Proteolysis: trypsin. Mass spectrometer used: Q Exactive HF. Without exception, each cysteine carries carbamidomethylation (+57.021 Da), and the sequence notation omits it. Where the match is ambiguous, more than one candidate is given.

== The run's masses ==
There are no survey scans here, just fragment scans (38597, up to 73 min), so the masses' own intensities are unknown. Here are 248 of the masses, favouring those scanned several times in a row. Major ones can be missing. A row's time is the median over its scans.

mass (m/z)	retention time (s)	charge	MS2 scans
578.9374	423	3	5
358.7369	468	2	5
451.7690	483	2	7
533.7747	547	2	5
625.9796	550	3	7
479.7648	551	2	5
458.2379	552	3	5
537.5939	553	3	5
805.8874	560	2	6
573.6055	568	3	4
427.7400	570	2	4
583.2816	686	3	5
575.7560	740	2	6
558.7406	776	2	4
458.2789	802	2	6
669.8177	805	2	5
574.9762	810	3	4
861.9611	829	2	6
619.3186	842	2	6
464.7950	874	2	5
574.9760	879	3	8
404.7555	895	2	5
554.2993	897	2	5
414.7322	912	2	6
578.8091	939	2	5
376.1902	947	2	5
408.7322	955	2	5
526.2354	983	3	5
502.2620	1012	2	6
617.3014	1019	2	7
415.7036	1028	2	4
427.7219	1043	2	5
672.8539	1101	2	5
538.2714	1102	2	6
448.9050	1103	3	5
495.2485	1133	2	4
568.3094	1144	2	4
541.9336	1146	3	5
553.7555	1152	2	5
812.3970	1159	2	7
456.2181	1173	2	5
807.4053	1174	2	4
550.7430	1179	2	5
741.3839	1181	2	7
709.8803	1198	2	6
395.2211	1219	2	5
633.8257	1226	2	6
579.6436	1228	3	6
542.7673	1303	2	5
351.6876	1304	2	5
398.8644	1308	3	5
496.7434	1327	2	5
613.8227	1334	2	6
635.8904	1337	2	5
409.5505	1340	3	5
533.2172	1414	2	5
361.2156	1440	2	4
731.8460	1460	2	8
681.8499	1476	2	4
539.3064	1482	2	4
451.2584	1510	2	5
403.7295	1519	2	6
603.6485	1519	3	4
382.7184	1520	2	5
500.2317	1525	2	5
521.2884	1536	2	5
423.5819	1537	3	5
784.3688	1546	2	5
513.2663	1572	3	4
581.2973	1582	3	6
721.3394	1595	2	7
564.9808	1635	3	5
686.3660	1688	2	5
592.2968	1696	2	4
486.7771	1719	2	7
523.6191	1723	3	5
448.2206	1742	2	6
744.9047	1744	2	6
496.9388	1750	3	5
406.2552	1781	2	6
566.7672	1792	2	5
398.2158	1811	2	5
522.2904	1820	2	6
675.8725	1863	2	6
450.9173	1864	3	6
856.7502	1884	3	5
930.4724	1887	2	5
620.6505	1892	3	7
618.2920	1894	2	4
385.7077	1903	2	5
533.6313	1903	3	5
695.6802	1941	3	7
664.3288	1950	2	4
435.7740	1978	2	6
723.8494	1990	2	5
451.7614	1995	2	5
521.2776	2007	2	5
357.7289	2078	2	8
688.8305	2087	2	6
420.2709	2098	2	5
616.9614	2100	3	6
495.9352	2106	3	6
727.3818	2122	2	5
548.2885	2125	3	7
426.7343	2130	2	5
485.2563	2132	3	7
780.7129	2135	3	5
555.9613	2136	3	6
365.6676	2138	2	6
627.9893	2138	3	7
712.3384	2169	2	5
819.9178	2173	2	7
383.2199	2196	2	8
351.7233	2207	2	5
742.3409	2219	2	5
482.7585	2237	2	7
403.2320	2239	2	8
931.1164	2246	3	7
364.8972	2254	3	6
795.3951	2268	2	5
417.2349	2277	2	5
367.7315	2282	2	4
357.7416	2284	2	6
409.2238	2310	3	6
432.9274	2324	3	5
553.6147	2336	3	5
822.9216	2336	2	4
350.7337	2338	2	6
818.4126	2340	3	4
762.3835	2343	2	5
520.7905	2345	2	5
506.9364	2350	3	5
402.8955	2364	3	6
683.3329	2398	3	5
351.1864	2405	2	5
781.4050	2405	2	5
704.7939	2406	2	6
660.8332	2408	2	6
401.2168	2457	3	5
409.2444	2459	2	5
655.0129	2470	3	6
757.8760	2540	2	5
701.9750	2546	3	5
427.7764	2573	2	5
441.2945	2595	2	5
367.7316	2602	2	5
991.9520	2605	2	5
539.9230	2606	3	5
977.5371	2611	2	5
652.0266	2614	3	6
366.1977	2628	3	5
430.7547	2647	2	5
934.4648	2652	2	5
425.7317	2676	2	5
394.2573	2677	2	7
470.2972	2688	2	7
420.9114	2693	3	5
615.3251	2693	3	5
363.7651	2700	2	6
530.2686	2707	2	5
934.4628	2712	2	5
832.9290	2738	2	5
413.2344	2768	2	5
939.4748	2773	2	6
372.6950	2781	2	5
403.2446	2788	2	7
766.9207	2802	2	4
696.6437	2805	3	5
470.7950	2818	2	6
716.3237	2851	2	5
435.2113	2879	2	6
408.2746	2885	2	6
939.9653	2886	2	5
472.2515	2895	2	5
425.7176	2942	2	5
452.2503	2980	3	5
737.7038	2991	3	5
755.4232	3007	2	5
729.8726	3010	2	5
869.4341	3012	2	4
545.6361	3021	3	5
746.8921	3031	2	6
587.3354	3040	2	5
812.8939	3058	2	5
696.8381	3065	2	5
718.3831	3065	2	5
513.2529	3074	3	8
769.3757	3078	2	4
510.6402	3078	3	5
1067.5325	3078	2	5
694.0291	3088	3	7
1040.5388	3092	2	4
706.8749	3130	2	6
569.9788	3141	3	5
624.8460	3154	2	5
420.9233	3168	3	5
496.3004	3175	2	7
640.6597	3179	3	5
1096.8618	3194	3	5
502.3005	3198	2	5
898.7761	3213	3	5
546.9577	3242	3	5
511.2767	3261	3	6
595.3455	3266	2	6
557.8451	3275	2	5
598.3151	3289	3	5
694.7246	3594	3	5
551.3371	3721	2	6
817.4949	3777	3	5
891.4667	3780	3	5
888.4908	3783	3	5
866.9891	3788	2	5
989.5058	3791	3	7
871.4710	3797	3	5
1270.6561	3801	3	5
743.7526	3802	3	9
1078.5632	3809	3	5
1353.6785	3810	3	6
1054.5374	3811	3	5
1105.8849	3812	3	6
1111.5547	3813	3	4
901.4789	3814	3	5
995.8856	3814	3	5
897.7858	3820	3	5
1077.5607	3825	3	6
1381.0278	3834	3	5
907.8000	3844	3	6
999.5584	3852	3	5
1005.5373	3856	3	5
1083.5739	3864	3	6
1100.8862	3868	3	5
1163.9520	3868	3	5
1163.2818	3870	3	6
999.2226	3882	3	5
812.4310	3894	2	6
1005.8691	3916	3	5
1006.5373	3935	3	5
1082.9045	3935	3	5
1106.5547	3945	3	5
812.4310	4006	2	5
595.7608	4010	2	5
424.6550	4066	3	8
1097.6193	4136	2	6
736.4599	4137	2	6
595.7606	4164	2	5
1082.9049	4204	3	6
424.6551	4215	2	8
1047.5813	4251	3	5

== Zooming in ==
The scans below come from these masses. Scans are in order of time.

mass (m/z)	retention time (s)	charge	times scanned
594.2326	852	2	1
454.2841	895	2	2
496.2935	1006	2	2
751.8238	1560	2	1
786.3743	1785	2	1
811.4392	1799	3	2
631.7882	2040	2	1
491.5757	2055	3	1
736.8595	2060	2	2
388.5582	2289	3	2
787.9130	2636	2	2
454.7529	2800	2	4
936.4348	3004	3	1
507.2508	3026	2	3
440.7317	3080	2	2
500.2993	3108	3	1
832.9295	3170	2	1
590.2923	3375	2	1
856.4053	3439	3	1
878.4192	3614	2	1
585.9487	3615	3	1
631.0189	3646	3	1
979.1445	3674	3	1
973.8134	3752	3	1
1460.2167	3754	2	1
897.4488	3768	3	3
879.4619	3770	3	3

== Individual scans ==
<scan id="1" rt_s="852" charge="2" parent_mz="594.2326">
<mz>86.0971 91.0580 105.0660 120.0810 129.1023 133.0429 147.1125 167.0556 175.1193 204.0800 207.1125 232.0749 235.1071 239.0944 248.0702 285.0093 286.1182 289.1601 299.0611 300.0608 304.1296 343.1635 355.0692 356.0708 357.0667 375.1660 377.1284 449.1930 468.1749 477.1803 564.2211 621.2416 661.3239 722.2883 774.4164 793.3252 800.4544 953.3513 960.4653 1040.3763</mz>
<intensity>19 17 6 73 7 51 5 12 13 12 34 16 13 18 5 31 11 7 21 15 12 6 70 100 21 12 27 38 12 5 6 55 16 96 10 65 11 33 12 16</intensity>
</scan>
Sequences that fit:
* FSCATGDCGGR [99%]
Labelled peaks:
y7	722.29
imm F	120.08
y8	793.33
y6	621.24
imm C(cam)	133.04
y4	449.19
a2	207.11
y9	953.35
b3-H2O	377.13
y10	1040.38
internal-CA	232.07
b2	235.11
y1	175.12
internal-CA-CO	204.08
y9-H2O^2+	468.17
y3	289.16
y5	564.22
internal-SC	248.07
y9^2+	477.18

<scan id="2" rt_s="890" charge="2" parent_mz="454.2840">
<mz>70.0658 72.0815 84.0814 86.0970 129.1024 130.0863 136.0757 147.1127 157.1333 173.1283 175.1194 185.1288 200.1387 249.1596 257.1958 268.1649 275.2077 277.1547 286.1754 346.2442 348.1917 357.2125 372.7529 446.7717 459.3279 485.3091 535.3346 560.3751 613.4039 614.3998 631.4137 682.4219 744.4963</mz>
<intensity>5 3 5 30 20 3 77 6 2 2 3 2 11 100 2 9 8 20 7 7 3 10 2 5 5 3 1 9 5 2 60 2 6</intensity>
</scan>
Sequences that fit:
* YIATIAKK [99%]
Labelled peaks:
a2	249.16
imm Y	136.08
y6	631.41
imm L/I	86.10
y1-H2O	129.10
b2	277.15
internal-AK	200.14
internal-ATIA	357.21
internal-IAT-H2O	268.16
y5	560.38
y2	275.21
y3	346.24
internal-IAT	286.18
y1	147.11
y7	744.50
y6-H2O	613.40
imm K-NH3	84.08
y4	459.33
b3	348.19
y1-NH3	130.09
internal-IA-CO	157.13
y7^2+	372.75
y2-H2O	257.20
internal-IA	185.13

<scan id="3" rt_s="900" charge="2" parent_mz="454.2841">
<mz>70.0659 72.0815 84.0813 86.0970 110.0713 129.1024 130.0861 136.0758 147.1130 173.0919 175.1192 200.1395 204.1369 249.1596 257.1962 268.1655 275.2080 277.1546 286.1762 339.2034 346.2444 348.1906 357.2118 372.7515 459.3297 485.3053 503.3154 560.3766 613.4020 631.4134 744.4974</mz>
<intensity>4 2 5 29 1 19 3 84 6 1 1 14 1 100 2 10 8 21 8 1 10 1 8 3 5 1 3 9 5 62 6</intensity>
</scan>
Same precursor as scan 2 and at about the same time. Recurring here: that scan's y1, y2, y3, y4, y5, y6, y7 and y7^2+.
Sequences that fit:
* YIATIAKK [99%]
Labelled peaks:
a2	249.16
imm Y	136.08
y6	631.41
imm L/I	86.10
b2	277.15
y1-H2O	129.10
internal-AK	200.14
internal-IAT-H2O	268.17
y3	346.24
y5	560.38
internal-ATIA	357.21
y2	275.21
internal-IAT	286.18
y1	147.11
y7	744.50
y6-H2O	613.40
imm K-NH3	84.08
y4	459.33
y7^2+	372.75
y1-NH3	130.09
y2-H2O	257.20
b3	348.19
internal-AT	173.09

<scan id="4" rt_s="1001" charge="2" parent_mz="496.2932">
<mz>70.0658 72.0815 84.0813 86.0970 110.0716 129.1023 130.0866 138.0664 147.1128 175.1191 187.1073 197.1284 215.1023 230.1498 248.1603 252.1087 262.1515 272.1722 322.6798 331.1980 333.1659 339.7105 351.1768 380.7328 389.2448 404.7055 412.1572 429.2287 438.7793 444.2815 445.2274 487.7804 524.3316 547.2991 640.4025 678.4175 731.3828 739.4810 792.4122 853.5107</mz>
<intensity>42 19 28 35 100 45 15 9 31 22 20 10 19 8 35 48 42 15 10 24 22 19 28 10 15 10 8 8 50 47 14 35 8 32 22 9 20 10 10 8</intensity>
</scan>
Sequences that fit:
* DVVHLRPR [90%]
Labelled peaks:
imm H	110.07
y7^2+	438.78
imm P	70.07
prec-NH3^2+	487.78
imm L/I	86.10
y5-NH3^2+	331.20
y1	175.12
a2	187.11
y5^2+	339.71
imm V	72.08
b2	215.10
y6^2+	389.24
y2	272.17
y6-NH3^2+	380.73
y5	678.42
y4-NH3	524.33
Probably mixed in: HNVPVPVTK, charge 2, m/z 495.79; its peaks: y1 147.11, y2 248.16, b2 252.11, b3 351.18, y4 444.28, b5 547.30, y6 640.40, y8 853.51

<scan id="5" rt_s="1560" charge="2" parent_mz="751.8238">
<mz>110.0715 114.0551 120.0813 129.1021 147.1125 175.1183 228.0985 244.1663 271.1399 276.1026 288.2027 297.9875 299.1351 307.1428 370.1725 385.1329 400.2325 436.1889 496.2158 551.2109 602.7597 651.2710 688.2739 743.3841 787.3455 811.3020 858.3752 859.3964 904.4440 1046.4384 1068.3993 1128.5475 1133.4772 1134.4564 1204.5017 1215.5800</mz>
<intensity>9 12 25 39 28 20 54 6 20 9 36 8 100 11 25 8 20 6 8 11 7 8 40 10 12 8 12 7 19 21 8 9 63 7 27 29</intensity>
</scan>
Sequences that fit:
* (+42.01)-ANAASGMAVHDECK [99%]
Labelled peaks:
b3	299.14
y10	1133.48
b2	228.10
y5	688.27
y1-H2O	129.10
y1	147.11
y11	1204.50
b4	370.17
y9	1046.44
a3	271.14
y7	858.38
b1	114.06
y6	787.35
y2	307.14
y4	551.21
imm H	110.07
internal-SGM	276.10
b6-H2O	496.22
y11^2+	602.76
y3	436.19

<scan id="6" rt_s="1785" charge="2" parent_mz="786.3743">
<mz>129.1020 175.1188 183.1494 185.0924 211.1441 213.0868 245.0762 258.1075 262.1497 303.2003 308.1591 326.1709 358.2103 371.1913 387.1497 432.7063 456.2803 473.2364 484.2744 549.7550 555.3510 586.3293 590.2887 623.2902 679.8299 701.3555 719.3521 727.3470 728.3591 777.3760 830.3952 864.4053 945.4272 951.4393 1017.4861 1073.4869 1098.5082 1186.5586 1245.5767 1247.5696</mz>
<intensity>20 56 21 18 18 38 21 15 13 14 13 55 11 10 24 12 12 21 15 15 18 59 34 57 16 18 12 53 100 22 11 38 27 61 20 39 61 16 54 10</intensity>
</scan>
Sequences that fit:
* DPIFYSHHANVDR isolated at M+1 [45%]
* DPLFYSHHANVDR isolated at M+1 [45%]
Labelled peaks for the first candidate:
y12^2+	728.36
y9	1098.51
y10^2+	623.29
y1	175.12
b3	326.17
y10	1245.58
b2	213.09
b4	473.24
internal-PI-CO	183.15
a2	185.09
internal-PI	211.14
y11^2+	679.83
y9^2+	549.76
b3-H2O	308.16
y12-H2O^2+	719.35
y7-H2O	830.40
internal-PIF	358.21

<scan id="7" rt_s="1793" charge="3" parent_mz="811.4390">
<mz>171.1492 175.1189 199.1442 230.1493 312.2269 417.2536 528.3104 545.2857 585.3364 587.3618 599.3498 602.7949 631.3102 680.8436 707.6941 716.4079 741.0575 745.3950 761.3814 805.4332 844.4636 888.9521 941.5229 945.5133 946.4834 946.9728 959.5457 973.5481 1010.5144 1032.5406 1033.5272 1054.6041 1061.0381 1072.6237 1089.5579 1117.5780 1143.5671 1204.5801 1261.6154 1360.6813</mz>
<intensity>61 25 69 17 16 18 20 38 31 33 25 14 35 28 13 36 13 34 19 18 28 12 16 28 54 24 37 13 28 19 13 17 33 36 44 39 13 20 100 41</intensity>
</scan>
Sequences that fit:
* VVLTKDTTTIVGDGSTQEAVNKR [99%]
Labelled peaks:
y12	1261.62
b2	199.14
a2	171.15
y18^2+	946.48
y10	1089.56
y13	1360.68
y21^2+	1117.58
y10^2+	545.29
b9	959.55
b10	1072.62
y6	716.41
y12^2+	631.31
y21^3+	745.40
y20^2+	1061.04
y5	587.36
y8	945.51
y7	844.46
y19^2+	1010.51
y13^2+	680.84
y1	175.12
y11	1204.58
b10-NH3^2+	528.31
y9	1032.54
y3	417.25
prec-H2O^3+	805.43
internal-TK	230.15
b10-H2O	1054.60
b9-H2O	941.52
b3	312.23
y11^2+	602.79
y20^3+	707.69
y17^2+	888.95

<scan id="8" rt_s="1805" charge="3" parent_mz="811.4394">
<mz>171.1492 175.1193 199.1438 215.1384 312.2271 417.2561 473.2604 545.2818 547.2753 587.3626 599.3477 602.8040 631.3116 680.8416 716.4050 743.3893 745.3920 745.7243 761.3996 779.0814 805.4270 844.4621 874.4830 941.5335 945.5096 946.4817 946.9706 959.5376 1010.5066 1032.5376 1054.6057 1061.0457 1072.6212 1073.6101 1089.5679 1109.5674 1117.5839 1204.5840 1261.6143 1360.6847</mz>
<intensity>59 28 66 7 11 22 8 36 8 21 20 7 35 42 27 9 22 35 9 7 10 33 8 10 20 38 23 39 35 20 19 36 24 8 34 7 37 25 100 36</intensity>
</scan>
The same precursor as scan 7 and at about the same time. Recurring here: scan 7's y12^2+, y13, y13^2+, y18^2+, y19^2+, y20^2+, y21^2+ and y21^3+.
Sequences that fit:
* VVLTKDTTTIVGDGSTQEAVNKR [99%]
Labelled peaks:
y12	1261.61
b2	199.14
a2	171.15
y13^2+	680.84
b9	959.54
y18^2+	946.48
y21^2+	1117.58
y10^2+	545.28
y13	1360.68
y20^2+	1061.05
y12^2+	631.31
y19^2+	1010.51
y21^3+ iso1	745.72
y10	1089.57
y7	844.46
y1	175.12
y6	716.41
y11	1204.58
b10	1072.62
y21^3+	745.39
y3	417.26
y5	587.36
y9	1032.54
y8	945.51
b10-H2O	1054.61
b3	312.23
b9-H2O	941.53
prec-H2O^3+	805.43
y8^2+	473.26
y11^2+	602.80
internal-LT	215.14

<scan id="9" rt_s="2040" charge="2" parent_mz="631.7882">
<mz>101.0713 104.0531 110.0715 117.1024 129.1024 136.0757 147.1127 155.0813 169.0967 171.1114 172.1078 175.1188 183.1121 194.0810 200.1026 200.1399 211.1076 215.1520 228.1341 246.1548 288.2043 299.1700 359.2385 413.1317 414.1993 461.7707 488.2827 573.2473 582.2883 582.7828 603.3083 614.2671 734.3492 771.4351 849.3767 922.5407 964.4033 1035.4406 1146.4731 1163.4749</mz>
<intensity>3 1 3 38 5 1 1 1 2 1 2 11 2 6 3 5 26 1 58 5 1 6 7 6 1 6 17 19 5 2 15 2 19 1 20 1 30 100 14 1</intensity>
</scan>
Sequences that fit:
* VQADDMDELAR [99%]
Labelled peaks:
y9	1035.44
b2	228.13
y8	964.40
b2-NH3	211.11
y7	849.38
y10-H2O^2+	573.25
y6	734.35
y4	488.28
y5	603.31
y10-NH3	1146.47
y1	175.12
y3	359.24
b3	299.17
a2	200.14
y2	246.15
internal-QA	200.10
imm Q	101.07
internal-QA-CO	172.11
imm M	104.05
b4	414.20

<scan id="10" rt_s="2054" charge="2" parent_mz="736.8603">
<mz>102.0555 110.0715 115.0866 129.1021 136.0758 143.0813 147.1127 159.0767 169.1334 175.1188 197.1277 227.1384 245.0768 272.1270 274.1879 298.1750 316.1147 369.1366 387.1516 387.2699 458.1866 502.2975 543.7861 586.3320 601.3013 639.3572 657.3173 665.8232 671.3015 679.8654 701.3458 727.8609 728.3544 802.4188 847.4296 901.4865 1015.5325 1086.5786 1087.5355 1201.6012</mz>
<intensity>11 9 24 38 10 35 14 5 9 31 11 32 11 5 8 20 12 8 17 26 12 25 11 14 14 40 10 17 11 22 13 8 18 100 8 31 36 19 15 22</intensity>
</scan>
Sequences that fit: no reliable match

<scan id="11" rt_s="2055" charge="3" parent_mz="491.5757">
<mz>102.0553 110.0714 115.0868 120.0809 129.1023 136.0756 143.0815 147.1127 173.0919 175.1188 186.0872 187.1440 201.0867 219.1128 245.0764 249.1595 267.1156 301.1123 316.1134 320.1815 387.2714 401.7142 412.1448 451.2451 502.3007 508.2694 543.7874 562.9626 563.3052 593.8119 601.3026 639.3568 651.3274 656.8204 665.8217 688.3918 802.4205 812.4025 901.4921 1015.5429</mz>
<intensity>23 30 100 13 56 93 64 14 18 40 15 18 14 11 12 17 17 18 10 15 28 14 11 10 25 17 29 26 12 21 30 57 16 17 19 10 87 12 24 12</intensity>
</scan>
Sequences that fit: no reliable match

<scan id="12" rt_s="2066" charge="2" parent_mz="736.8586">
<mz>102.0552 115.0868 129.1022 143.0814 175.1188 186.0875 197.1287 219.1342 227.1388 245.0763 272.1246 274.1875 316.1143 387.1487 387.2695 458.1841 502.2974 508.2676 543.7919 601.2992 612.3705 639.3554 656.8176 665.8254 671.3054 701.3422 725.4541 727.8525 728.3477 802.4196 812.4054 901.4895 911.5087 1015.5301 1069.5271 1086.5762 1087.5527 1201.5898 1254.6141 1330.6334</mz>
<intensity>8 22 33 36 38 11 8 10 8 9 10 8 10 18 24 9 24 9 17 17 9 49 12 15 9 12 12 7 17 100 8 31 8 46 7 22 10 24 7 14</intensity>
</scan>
Sequences that fit: unassigned

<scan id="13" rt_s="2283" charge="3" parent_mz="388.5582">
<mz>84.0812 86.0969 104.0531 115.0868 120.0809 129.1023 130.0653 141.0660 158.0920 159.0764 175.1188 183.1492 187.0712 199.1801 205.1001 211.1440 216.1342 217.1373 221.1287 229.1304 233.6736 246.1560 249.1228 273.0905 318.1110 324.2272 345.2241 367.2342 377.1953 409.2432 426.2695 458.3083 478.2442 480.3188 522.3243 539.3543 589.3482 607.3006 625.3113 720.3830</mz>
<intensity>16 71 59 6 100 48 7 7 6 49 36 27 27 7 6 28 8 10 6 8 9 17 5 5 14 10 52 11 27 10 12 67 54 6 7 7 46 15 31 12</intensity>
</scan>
Sequences that fit:
* SKPIIFTMAR [98%]
Labelled peaks:
imm F	120.08
imm L/I	86.10
imm M	104.05
y4	478.24
y1	175.12
y5	625.31
internal-PI	211.14
internal-PI-CO	183.15
y3	377.20
y2	246.16
imm K-NH3	84.08
y5-H2O	607.30
y6-H2O	720.38
b4	426.27
b4-NH3	409.24
internal-PII	324.23
y2-NH3	229.13
b2	216.13
b5-NH3	522.32
b5	539.35
y1-NH3	158.09
internal-FT-CO	221.13
internal-FT	249.12

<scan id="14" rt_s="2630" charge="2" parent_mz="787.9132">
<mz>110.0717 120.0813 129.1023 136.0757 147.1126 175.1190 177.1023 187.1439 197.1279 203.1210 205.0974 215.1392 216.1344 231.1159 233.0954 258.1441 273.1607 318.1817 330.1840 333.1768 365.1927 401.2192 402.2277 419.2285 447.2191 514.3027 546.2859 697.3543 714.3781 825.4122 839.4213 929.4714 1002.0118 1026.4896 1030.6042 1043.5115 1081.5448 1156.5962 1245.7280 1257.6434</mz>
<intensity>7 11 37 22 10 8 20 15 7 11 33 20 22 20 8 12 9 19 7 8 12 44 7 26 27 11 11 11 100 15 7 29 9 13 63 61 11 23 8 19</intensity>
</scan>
Sequences that fit:
* GFLTINSQPAVNGEK [99%]
Labelled peaks:
y7	714.38
y10	1043.51
b4-H2O	401.22
y1-H2O	129.10
b2	205.10
y9	929.47
y4	447.22
b4	419.23
y11	1156.60
internal-LT	215.14
a2	177.10
b3	318.18
y12	1257.64
internal-LT-CO	187.14
y8-NH3	825.41
y10-NH3	1026.49
y2-H2O	258.14
imm F	120.08
y7-NH3	697.35
b5-H2O	514.30
y5	546.29
y1	147.11
y3	333.18
internal-LT-H2O	197.13

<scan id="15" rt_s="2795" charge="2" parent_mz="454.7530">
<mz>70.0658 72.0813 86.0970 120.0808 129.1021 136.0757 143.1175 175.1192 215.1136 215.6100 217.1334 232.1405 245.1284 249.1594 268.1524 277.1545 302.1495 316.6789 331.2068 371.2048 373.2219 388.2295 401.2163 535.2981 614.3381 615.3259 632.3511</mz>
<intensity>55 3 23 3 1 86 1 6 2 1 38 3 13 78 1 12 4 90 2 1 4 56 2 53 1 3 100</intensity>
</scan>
Sequences that fit:
* YLPFGVGR [99%]
Labelled peaks:
y6	632.35
y6^2+	316.68
imm Y	136.08
a2	249.16
y4	388.23
imm P	70.07
y5	535.30
internal-PF-CO	217.13
imm L/I	86.10
internal-PF	245.13
b2	277.15
y1	175.12
y7^2+	373.22
internal-PFG	302.15
y2	232.14
imm V	72.08
imm F	120.08
y6-NH3	615.33
internal-PFGV	401.22
y3	331.21
y2-NH3	215.11
y5^2+	268.15
y4-NH3	371.20

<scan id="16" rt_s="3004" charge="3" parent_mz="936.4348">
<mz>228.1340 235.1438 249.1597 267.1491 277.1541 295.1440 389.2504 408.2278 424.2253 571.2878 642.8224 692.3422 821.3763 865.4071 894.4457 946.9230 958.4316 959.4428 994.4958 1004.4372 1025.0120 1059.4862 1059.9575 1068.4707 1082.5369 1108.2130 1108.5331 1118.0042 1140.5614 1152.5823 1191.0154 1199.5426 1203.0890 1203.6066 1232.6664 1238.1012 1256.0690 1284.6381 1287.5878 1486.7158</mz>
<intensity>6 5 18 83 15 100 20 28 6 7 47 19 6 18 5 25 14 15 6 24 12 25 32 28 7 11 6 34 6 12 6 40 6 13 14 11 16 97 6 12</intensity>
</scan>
Sequences that fit:
* FFIYVQDYNESDPKTHEGMDLTR isolated at M+2 [99%]
Labelled peaks:
b2	295.14
y11	1284.64
a2	267.15
y11^2+	642.82
y20^2+	1199.54
y19^2+	1118.00
y18-NH3^2+	1059.96
b3	408.23
y18^2+	1068.47
y16^2+	946.92
y9	1059.49
y17^2+	1004.44
y3	389.25
y6	692.34
y15^2+	865.41
internal-IY-CO	249.16
y21^2+	1256.07
internal-IY	277.15
y8 iso1	959.44
y8	958.43
y13	1486.72
b4	571.29
internal-VQ	228.13
y20-NH3^2+	1191.02
internal-FIY	424.23
y7	821.38

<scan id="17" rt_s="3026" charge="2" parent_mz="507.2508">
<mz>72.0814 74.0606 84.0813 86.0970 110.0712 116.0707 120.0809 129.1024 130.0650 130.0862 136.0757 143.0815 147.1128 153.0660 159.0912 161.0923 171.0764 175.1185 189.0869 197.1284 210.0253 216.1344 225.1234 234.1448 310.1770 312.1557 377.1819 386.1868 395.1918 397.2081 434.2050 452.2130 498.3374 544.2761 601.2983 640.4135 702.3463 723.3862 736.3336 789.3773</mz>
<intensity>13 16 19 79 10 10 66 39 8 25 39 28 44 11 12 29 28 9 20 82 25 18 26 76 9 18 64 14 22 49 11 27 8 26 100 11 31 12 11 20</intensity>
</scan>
Sequences that fit:
* (-17.03)-QLSTGYFSK [98%]
Labelled peaks:
y5	601.30
a2	197.13
imm L/I	86.10
y2	234.14
imm F	120.08
y1	147.11
y1-H2O	129.10
imm Y	136.08
y6	702.35
internal-ST-CO	161.09
internal-ST-H2O	171.08
b5-H2O	452.21
y4	544.28
b2	225.12
y1-NH3	130.09
y7^2+	395.19
y7	789.38
internal-ST	189.09
imm K-NH3	84.08
b3	312.16
y2-H2O	216.13
imm T	74.06
y7-H2O^2+	386.19

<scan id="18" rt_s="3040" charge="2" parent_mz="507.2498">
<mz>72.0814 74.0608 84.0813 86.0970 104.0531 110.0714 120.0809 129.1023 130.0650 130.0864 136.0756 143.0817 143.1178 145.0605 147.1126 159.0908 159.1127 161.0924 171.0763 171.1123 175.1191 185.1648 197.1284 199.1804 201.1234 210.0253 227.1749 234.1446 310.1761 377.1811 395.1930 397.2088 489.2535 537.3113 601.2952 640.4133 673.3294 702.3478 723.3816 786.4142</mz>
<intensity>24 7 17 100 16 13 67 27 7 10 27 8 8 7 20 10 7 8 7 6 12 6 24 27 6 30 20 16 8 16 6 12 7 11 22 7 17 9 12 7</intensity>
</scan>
The same precursor as scan 17 and at about the same time. The peaks in common include that scan's y1, y2, y5, y6 and y7^2+.
Sequences that fit:
* (-17.03)-QLSTGYFSK [98%]
Labelled peaks:
imm L/I	86.10
imm F	120.08
y1-H2O	129.10
imm Y	136.08
a2	197.13
y5	601.30
y1	147.11
imm K-NH3	84.08
y2	234.14
y1-NH3	130.09
y6	702.35
imm T	74.06
y7^2+	395.19
internal-LS	201.12

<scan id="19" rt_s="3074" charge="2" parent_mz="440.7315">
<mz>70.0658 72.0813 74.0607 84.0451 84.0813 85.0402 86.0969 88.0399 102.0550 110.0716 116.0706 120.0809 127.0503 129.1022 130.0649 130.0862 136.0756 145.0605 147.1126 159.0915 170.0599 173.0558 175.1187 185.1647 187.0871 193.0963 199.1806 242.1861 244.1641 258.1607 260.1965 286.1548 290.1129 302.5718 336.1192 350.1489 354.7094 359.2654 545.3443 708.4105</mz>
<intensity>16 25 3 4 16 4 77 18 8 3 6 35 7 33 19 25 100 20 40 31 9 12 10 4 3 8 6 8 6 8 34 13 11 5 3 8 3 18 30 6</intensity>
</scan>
Sequences that fit:
* DGYWVLK [99%]
Labelled peaks:
imm Y	136.08
imm L/I	86.10
y1	147.11
y2	260.20
y1-H2O	129.10
imm W	159.09
y4	545.34
imm V	72.08
y1-NH3	130.09
a2	145.06
a1	88.04
y3	359.27
imm K-NH3	84.08
internal-WV	286.15
b2	173.06
internal-YW	350.15
internal-WV-CO	258.16
y2-H2O	242.19
y5	708.41
y5^2+	354.71
b3	336.12

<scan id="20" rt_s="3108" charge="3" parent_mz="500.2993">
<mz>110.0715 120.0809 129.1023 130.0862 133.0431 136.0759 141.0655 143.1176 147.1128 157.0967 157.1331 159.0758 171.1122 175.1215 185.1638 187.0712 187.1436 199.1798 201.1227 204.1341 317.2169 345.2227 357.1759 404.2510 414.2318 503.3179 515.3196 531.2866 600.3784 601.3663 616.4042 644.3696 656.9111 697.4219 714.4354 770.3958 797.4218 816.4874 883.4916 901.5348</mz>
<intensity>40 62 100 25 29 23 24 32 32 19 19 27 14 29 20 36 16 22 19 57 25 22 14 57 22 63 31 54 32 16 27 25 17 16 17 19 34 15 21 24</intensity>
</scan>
Sequences that fit:
* ADIGIKDGLIVSIGK [99%]
Labelled peaks:
y1-H2O	129.10
y5	503.32
y4	404.25
y2	204.13
b2	187.07
y1	147.11
internal-IG-CO	143.12
y12^2+	600.38
y10^2+	515.32
a2	159.08
y6	616.40
y3	317.22
y1-NH3	130.09
y9	901.53
internal-GIKD	414.23
b9	883.49
internal-SI	201.12
b8	770.40
y14^2+	714.44
y13^2+	656.91
b4	357.18
internal-IG	171.11

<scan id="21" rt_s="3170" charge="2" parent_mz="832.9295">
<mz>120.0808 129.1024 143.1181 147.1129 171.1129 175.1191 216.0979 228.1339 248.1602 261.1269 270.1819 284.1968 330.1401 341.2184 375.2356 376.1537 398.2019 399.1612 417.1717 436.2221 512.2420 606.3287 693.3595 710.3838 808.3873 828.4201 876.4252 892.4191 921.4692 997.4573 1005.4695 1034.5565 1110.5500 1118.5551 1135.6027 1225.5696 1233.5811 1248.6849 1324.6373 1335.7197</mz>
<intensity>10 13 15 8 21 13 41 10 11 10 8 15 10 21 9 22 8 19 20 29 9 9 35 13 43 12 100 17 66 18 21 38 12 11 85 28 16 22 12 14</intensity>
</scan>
Sequences that fit:
* TNNSLTIIDSGIGMTK [99%]
Labelled peaks:
y11	1135.60
y9	921.47
y8	808.39
b2	216.10
y10	1034.56
y7	693.36
y4	436.22
y12	1248.68
b4	417.17
b4-H2O	399.16
y13	1335.72
y1-H2O	129.10
y2	248.16
b3	330.14
internal-GIG	228.13
b5-H2O	512.24
y6	606.33
y1	147.11
Probably mixed in: AVLM(+15.99)DLEPGTMDSLR, charge 2, m/z 832.40; its peaks: b2 171.11, y1 175.12, b3 284.20, y3 375.24, y8 876.43, y9 1005.47, y10 1118.56, y11 1233.58

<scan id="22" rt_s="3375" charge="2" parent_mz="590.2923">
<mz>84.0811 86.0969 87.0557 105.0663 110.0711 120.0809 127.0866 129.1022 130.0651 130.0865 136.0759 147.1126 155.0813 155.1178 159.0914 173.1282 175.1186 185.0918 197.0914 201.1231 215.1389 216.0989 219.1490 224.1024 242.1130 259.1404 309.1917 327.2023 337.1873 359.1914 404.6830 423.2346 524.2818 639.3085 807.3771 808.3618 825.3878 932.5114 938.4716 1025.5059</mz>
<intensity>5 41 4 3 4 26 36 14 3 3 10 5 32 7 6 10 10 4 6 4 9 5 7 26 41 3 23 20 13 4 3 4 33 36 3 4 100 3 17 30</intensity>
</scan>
Sequences that fit:
* GPSIWDTFTR [99%]
Labelled peaks:
y6	825.39
b3	242.11
imm L/I	86.10
a2	127.09
y5	639.31
y4	524.28
b2	155.08
y8	1025.51
b3-H2O	224.10
imm F	120.08
y7	938.47
b4-H2O	337.19
y1	175.12
internal-SI-CO	173.13
imm W	159.09
internal-SI	201.12
internal-PS	185.09
y3	423.23
y6-NH3	808.36
y2-NH3	259.14
y6-H2O	807.38
y6-NH3^2+	404.68

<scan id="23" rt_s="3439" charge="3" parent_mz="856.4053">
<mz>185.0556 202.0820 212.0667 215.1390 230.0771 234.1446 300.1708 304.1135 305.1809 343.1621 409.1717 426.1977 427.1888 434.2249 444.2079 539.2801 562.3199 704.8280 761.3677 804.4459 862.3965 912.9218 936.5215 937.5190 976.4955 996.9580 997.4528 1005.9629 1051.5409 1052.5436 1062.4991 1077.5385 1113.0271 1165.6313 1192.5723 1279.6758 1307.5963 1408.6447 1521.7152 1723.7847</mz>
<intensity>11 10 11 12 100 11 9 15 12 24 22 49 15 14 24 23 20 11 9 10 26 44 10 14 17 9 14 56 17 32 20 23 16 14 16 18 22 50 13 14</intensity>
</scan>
Sequences that fit:
* DNLTLWTSDITDDAGDEIKETSK [99%]
Labelled peaks:
b2	230.08
y18^2+	1005.96
y13	1408.64
b4-H2O	426.20
y17^2+	912.92
y16^2+	862.40
b3	343.16
b4	444.21
y10	1077.54
y10^2+	539.28
y12	1307.60
y19^2+	1062.50
y20^2+	1113.03
y11	1192.57
internal-TSD	304.11
y16	1723.78
y18-NH3^2+	997.45
y14	1521.72
internal-LT	215.14
y2	234.14
y13^2+	704.83
b2-H2O	212.07
a2	202.08
y14^2+	761.37
internal-LW	300.17
y18-H2O^2+	996.96

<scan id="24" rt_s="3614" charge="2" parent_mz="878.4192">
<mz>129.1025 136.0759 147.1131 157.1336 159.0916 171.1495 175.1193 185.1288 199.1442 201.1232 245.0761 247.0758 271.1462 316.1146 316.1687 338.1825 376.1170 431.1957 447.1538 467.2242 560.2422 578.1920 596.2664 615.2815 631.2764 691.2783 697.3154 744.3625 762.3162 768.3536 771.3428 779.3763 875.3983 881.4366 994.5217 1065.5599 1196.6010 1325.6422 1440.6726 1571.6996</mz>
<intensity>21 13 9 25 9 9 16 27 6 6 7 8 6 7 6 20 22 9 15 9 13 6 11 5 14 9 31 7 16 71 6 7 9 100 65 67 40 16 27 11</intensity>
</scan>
Sequences that fit: unassigned

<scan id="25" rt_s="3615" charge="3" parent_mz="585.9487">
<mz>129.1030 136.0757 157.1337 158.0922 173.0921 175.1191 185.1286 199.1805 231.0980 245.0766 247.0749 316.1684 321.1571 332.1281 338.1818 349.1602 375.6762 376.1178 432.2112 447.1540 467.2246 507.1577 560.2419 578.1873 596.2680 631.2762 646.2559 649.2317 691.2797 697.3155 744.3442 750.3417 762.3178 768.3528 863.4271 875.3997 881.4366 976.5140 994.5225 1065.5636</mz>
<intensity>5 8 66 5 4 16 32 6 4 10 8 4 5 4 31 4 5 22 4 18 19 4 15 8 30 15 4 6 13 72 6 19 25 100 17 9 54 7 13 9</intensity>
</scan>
Sequences that fit: not identified

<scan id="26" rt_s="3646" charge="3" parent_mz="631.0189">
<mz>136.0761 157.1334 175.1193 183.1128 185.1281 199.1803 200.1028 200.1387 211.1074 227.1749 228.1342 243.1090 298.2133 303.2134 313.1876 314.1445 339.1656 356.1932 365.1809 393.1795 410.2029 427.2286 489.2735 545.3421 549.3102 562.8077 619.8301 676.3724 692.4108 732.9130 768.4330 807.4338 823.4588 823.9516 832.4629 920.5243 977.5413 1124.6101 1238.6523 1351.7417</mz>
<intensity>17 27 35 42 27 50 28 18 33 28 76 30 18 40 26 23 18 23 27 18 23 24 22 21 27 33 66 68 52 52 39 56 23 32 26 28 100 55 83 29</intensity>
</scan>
Sequences that fit:
* LNQALINFGLDFLEKR [99%]
Labelled peaks:
y8	977.54
y10	1238.65
b2	228.13
y11^2+	676.37
y10^2+	619.83
y6	807.43
y9	1124.61
y12^2+	732.91
y5	692.41
internal-LI-CO	199.18
y2	303.21
y13^2+	768.43
y1	175.12
b2-NH3	211.11
y9^2+	562.81
y14-NH3^2+	823.95
internal-NQ	243.11
y11	1351.74
y7	920.52
internal-QA	200.10
internal-LI	227.17
internal-AL-CO	157.13
internal-AL	185.13
internal-QAL	313.19
y14^2+	832.46
b4	427.23
b3	356.19
internal-NQA	314.14
y14-H2O^2+	823.46
b4-NH3	410.20
y8^2+	489.27
y4	545.34
b3-NH3	339.17
internal-ALI	298.21
a2	200.14

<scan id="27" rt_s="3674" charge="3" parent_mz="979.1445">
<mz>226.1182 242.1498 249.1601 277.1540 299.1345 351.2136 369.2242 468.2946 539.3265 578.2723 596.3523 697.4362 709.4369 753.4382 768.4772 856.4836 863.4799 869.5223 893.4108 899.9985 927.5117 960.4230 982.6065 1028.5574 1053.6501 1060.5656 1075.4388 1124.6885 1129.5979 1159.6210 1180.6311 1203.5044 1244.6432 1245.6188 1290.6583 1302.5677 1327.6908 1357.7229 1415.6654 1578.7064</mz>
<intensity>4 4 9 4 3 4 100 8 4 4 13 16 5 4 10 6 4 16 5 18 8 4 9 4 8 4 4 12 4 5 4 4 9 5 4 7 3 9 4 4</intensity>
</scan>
Sequences that fit:
* YIPSNTFSYYDQVLDTTAM(+15.99)LGAVPPR [90%]
Labelled peaks:
y3	369.22
y6	596.35
a2	249.16
y13	1357.72
y12	1244.64
y4	468.29
y9	927.51
y8	856.48
y7	709.44
b8-NH3	893.41
y11	1129.60
b13	1578.71
y5	539.33
y10	1028.56
b2	277.15
y12-CH4SO	1180.63
internal-LGA	242.15
y3-H2O	351.21
internal-PSN	299.13

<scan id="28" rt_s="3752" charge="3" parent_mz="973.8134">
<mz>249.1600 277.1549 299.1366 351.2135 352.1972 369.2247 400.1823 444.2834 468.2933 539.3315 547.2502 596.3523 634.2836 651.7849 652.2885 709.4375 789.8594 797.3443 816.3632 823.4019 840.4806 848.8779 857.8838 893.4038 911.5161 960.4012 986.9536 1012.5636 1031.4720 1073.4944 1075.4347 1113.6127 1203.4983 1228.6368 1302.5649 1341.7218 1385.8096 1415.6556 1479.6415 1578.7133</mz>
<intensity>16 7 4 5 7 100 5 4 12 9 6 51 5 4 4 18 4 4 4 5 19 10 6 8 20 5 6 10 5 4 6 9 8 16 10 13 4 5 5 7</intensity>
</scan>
Against scan 27, the neutral mass is about 15.99 Da lighter. Recurring here: scan 27's b2, b13, y3, y4, y5, y6 and y7. Shifted by that mass: scan 27's y8 to 840.48, y9 to 911.52, y10 to 1012.56, y11 to 1113.61, y12 to 1228.64.
Sequences that fit:
* YIPSNTFSYYDQVLDTTAMLGAVPPR [99%]
Labelled peaks:
y3	369.22
y6	596.35
y9	911.52
y8	840.48
y7	709.44
y12	1228.64
a2	249.16
y13	1341.72
y4	468.29
y10	1012.56
y11	1113.61
y5	539.33
b8-NH3	893.40
y3-NH3	352.20
b2	277.15
b13	1578.71
internal-PSNTF	547.25
b12	1479.64
y3-H2O	351.21
b7	823.40
internal-PSNTFS	634.28
internal-PSNT	400.18
b9	1073.49
internal-PSN	299.14

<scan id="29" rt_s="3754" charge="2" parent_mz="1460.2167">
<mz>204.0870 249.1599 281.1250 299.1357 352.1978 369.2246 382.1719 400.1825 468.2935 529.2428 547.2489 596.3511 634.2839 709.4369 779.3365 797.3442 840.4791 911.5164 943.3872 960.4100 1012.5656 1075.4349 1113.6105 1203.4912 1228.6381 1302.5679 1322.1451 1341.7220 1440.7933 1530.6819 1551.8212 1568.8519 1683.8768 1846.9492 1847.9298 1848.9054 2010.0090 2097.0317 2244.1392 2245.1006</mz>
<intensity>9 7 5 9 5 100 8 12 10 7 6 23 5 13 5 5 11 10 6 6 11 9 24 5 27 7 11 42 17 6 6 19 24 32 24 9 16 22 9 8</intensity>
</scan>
Same neutral mass as scan 28, at another charge and at about the same time. Shared peaks include that scan's y6, y7, y8, y9, y10, y11, y12 and y13.
Sequences that fit:
* YIPSNTFSYYDQVLDTTAMLGAVPPR [99%]
Labelled peaks:
y3	369.22
y13	1341.72
y17	1846.95
y12	1228.64
y16	1683.88
y11	1113.61
y6	596.35
y19	2097.03
y15	1568.85
y14	1440.79
y18	2010.01
y7	709.44
internal-PSNT	400.18
y10	1012.57
y8	840.48
y24^2+	1322.15
y4	468.29
y9	911.52
internal-PSN	299.14
a2	249.16
internal-PSNTF	547.25
y15-NH3	1551.82
internal-PSN-H2O	281.13
y3-NH3	352.20
internal-PSNTFS	634.28

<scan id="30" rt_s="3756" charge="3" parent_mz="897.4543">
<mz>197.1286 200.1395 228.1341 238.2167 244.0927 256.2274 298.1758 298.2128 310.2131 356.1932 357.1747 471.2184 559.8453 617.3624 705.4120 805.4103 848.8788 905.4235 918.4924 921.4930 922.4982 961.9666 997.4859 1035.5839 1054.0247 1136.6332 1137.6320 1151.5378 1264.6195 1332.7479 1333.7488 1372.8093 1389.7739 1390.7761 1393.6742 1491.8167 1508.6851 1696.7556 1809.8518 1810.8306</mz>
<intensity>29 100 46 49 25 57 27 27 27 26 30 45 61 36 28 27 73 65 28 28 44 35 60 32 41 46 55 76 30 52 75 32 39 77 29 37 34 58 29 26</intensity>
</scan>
Sequences that fit:
* NLQDIIAILGMDELSEDDKMTVAR [99%]
Labelled peaks:
a2	200.14
y10	1151.54
y15^2+	848.88
y16^2+	905.42
y18^2+	997.49
y15	1696.76
b2	228.13
b4	471.22
y19^2+	1054.02
y17^2+	961.97
y13	1508.69
internal-LQD	357.17
y11	1264.62
y12	1393.67
y16	1809.85
y6	705.41
internal-IIA	298.21
b3	356.19
internal-QD	244.09

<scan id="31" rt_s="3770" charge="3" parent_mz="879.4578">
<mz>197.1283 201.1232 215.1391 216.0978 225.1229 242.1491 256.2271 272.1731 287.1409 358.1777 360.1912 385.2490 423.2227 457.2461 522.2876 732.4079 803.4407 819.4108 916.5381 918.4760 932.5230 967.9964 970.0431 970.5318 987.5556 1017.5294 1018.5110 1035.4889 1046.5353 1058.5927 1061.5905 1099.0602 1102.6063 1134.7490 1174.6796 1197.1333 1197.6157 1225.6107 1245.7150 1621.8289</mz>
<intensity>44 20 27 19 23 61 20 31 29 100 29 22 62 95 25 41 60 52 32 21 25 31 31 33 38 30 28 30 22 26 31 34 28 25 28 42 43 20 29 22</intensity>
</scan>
Sequences that fit:
* SSSIEGIEKWPYEAAALAFEAIPR isolated at M+1 [60%]
* SSSIEGIEKWPYEAAAIAFEAIPR isolated at M+1 [30%]
Labelled peaks for the first candidate:
y7	803.44
y6	732.41
y9	987.56
y9-NH3	970.53
y8	916.54
y2	272.17
y10	1058.59
y3	385.25

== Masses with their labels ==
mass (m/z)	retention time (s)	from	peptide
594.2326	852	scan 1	FSCATGDCGGR
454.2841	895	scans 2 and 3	YIATIAKK
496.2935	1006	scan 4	DVVHLRPR
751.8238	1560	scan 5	(+42.01)-ANAASGMAVHDECK
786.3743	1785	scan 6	DPIFYSHHANVDR isolated at M+1 (I or L uncertain)
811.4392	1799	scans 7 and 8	VVLTKDTTTIVGDGSTQEAVNKR
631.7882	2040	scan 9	VQADDMDELAR
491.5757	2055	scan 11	unlabelled
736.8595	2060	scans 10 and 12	unlabelled
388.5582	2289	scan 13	SKPIIFTMAR
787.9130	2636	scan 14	GFLTINSQPAVNGEK
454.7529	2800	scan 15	YLPFGVGR
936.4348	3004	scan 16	FFIYVQDYNESDPKTHEGMDLTR isolated at M+2
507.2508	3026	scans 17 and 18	(-17.03)-QLSTGYFSK
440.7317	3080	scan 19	DGYWVLK
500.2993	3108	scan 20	ADIGIKDGLIVSIGK
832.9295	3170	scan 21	TNNSLTIIDSGIGMTK
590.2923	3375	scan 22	GPSIWDTFTR
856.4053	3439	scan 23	DNLTLWTSDITDDAGDEIKETSK
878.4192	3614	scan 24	unlabelled
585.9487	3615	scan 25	unlabelled
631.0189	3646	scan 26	LNQALINFGLDFLEKR
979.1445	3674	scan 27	YIPSNTFSYYDQVLDTTAM(+15.99)LGAVPPR
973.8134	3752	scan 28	YIPSNTFSYYDQVLDTTAMLGAVPPR
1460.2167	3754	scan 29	YIPSNTFSYYDQVLDTTAMLGAVPPR
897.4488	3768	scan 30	NLQDIIAILGMDELSEDDKMTVAR
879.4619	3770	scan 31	SSSIEGIEKWPYEAAALAFEAIPR isolated at M+1 (I or L uncertain)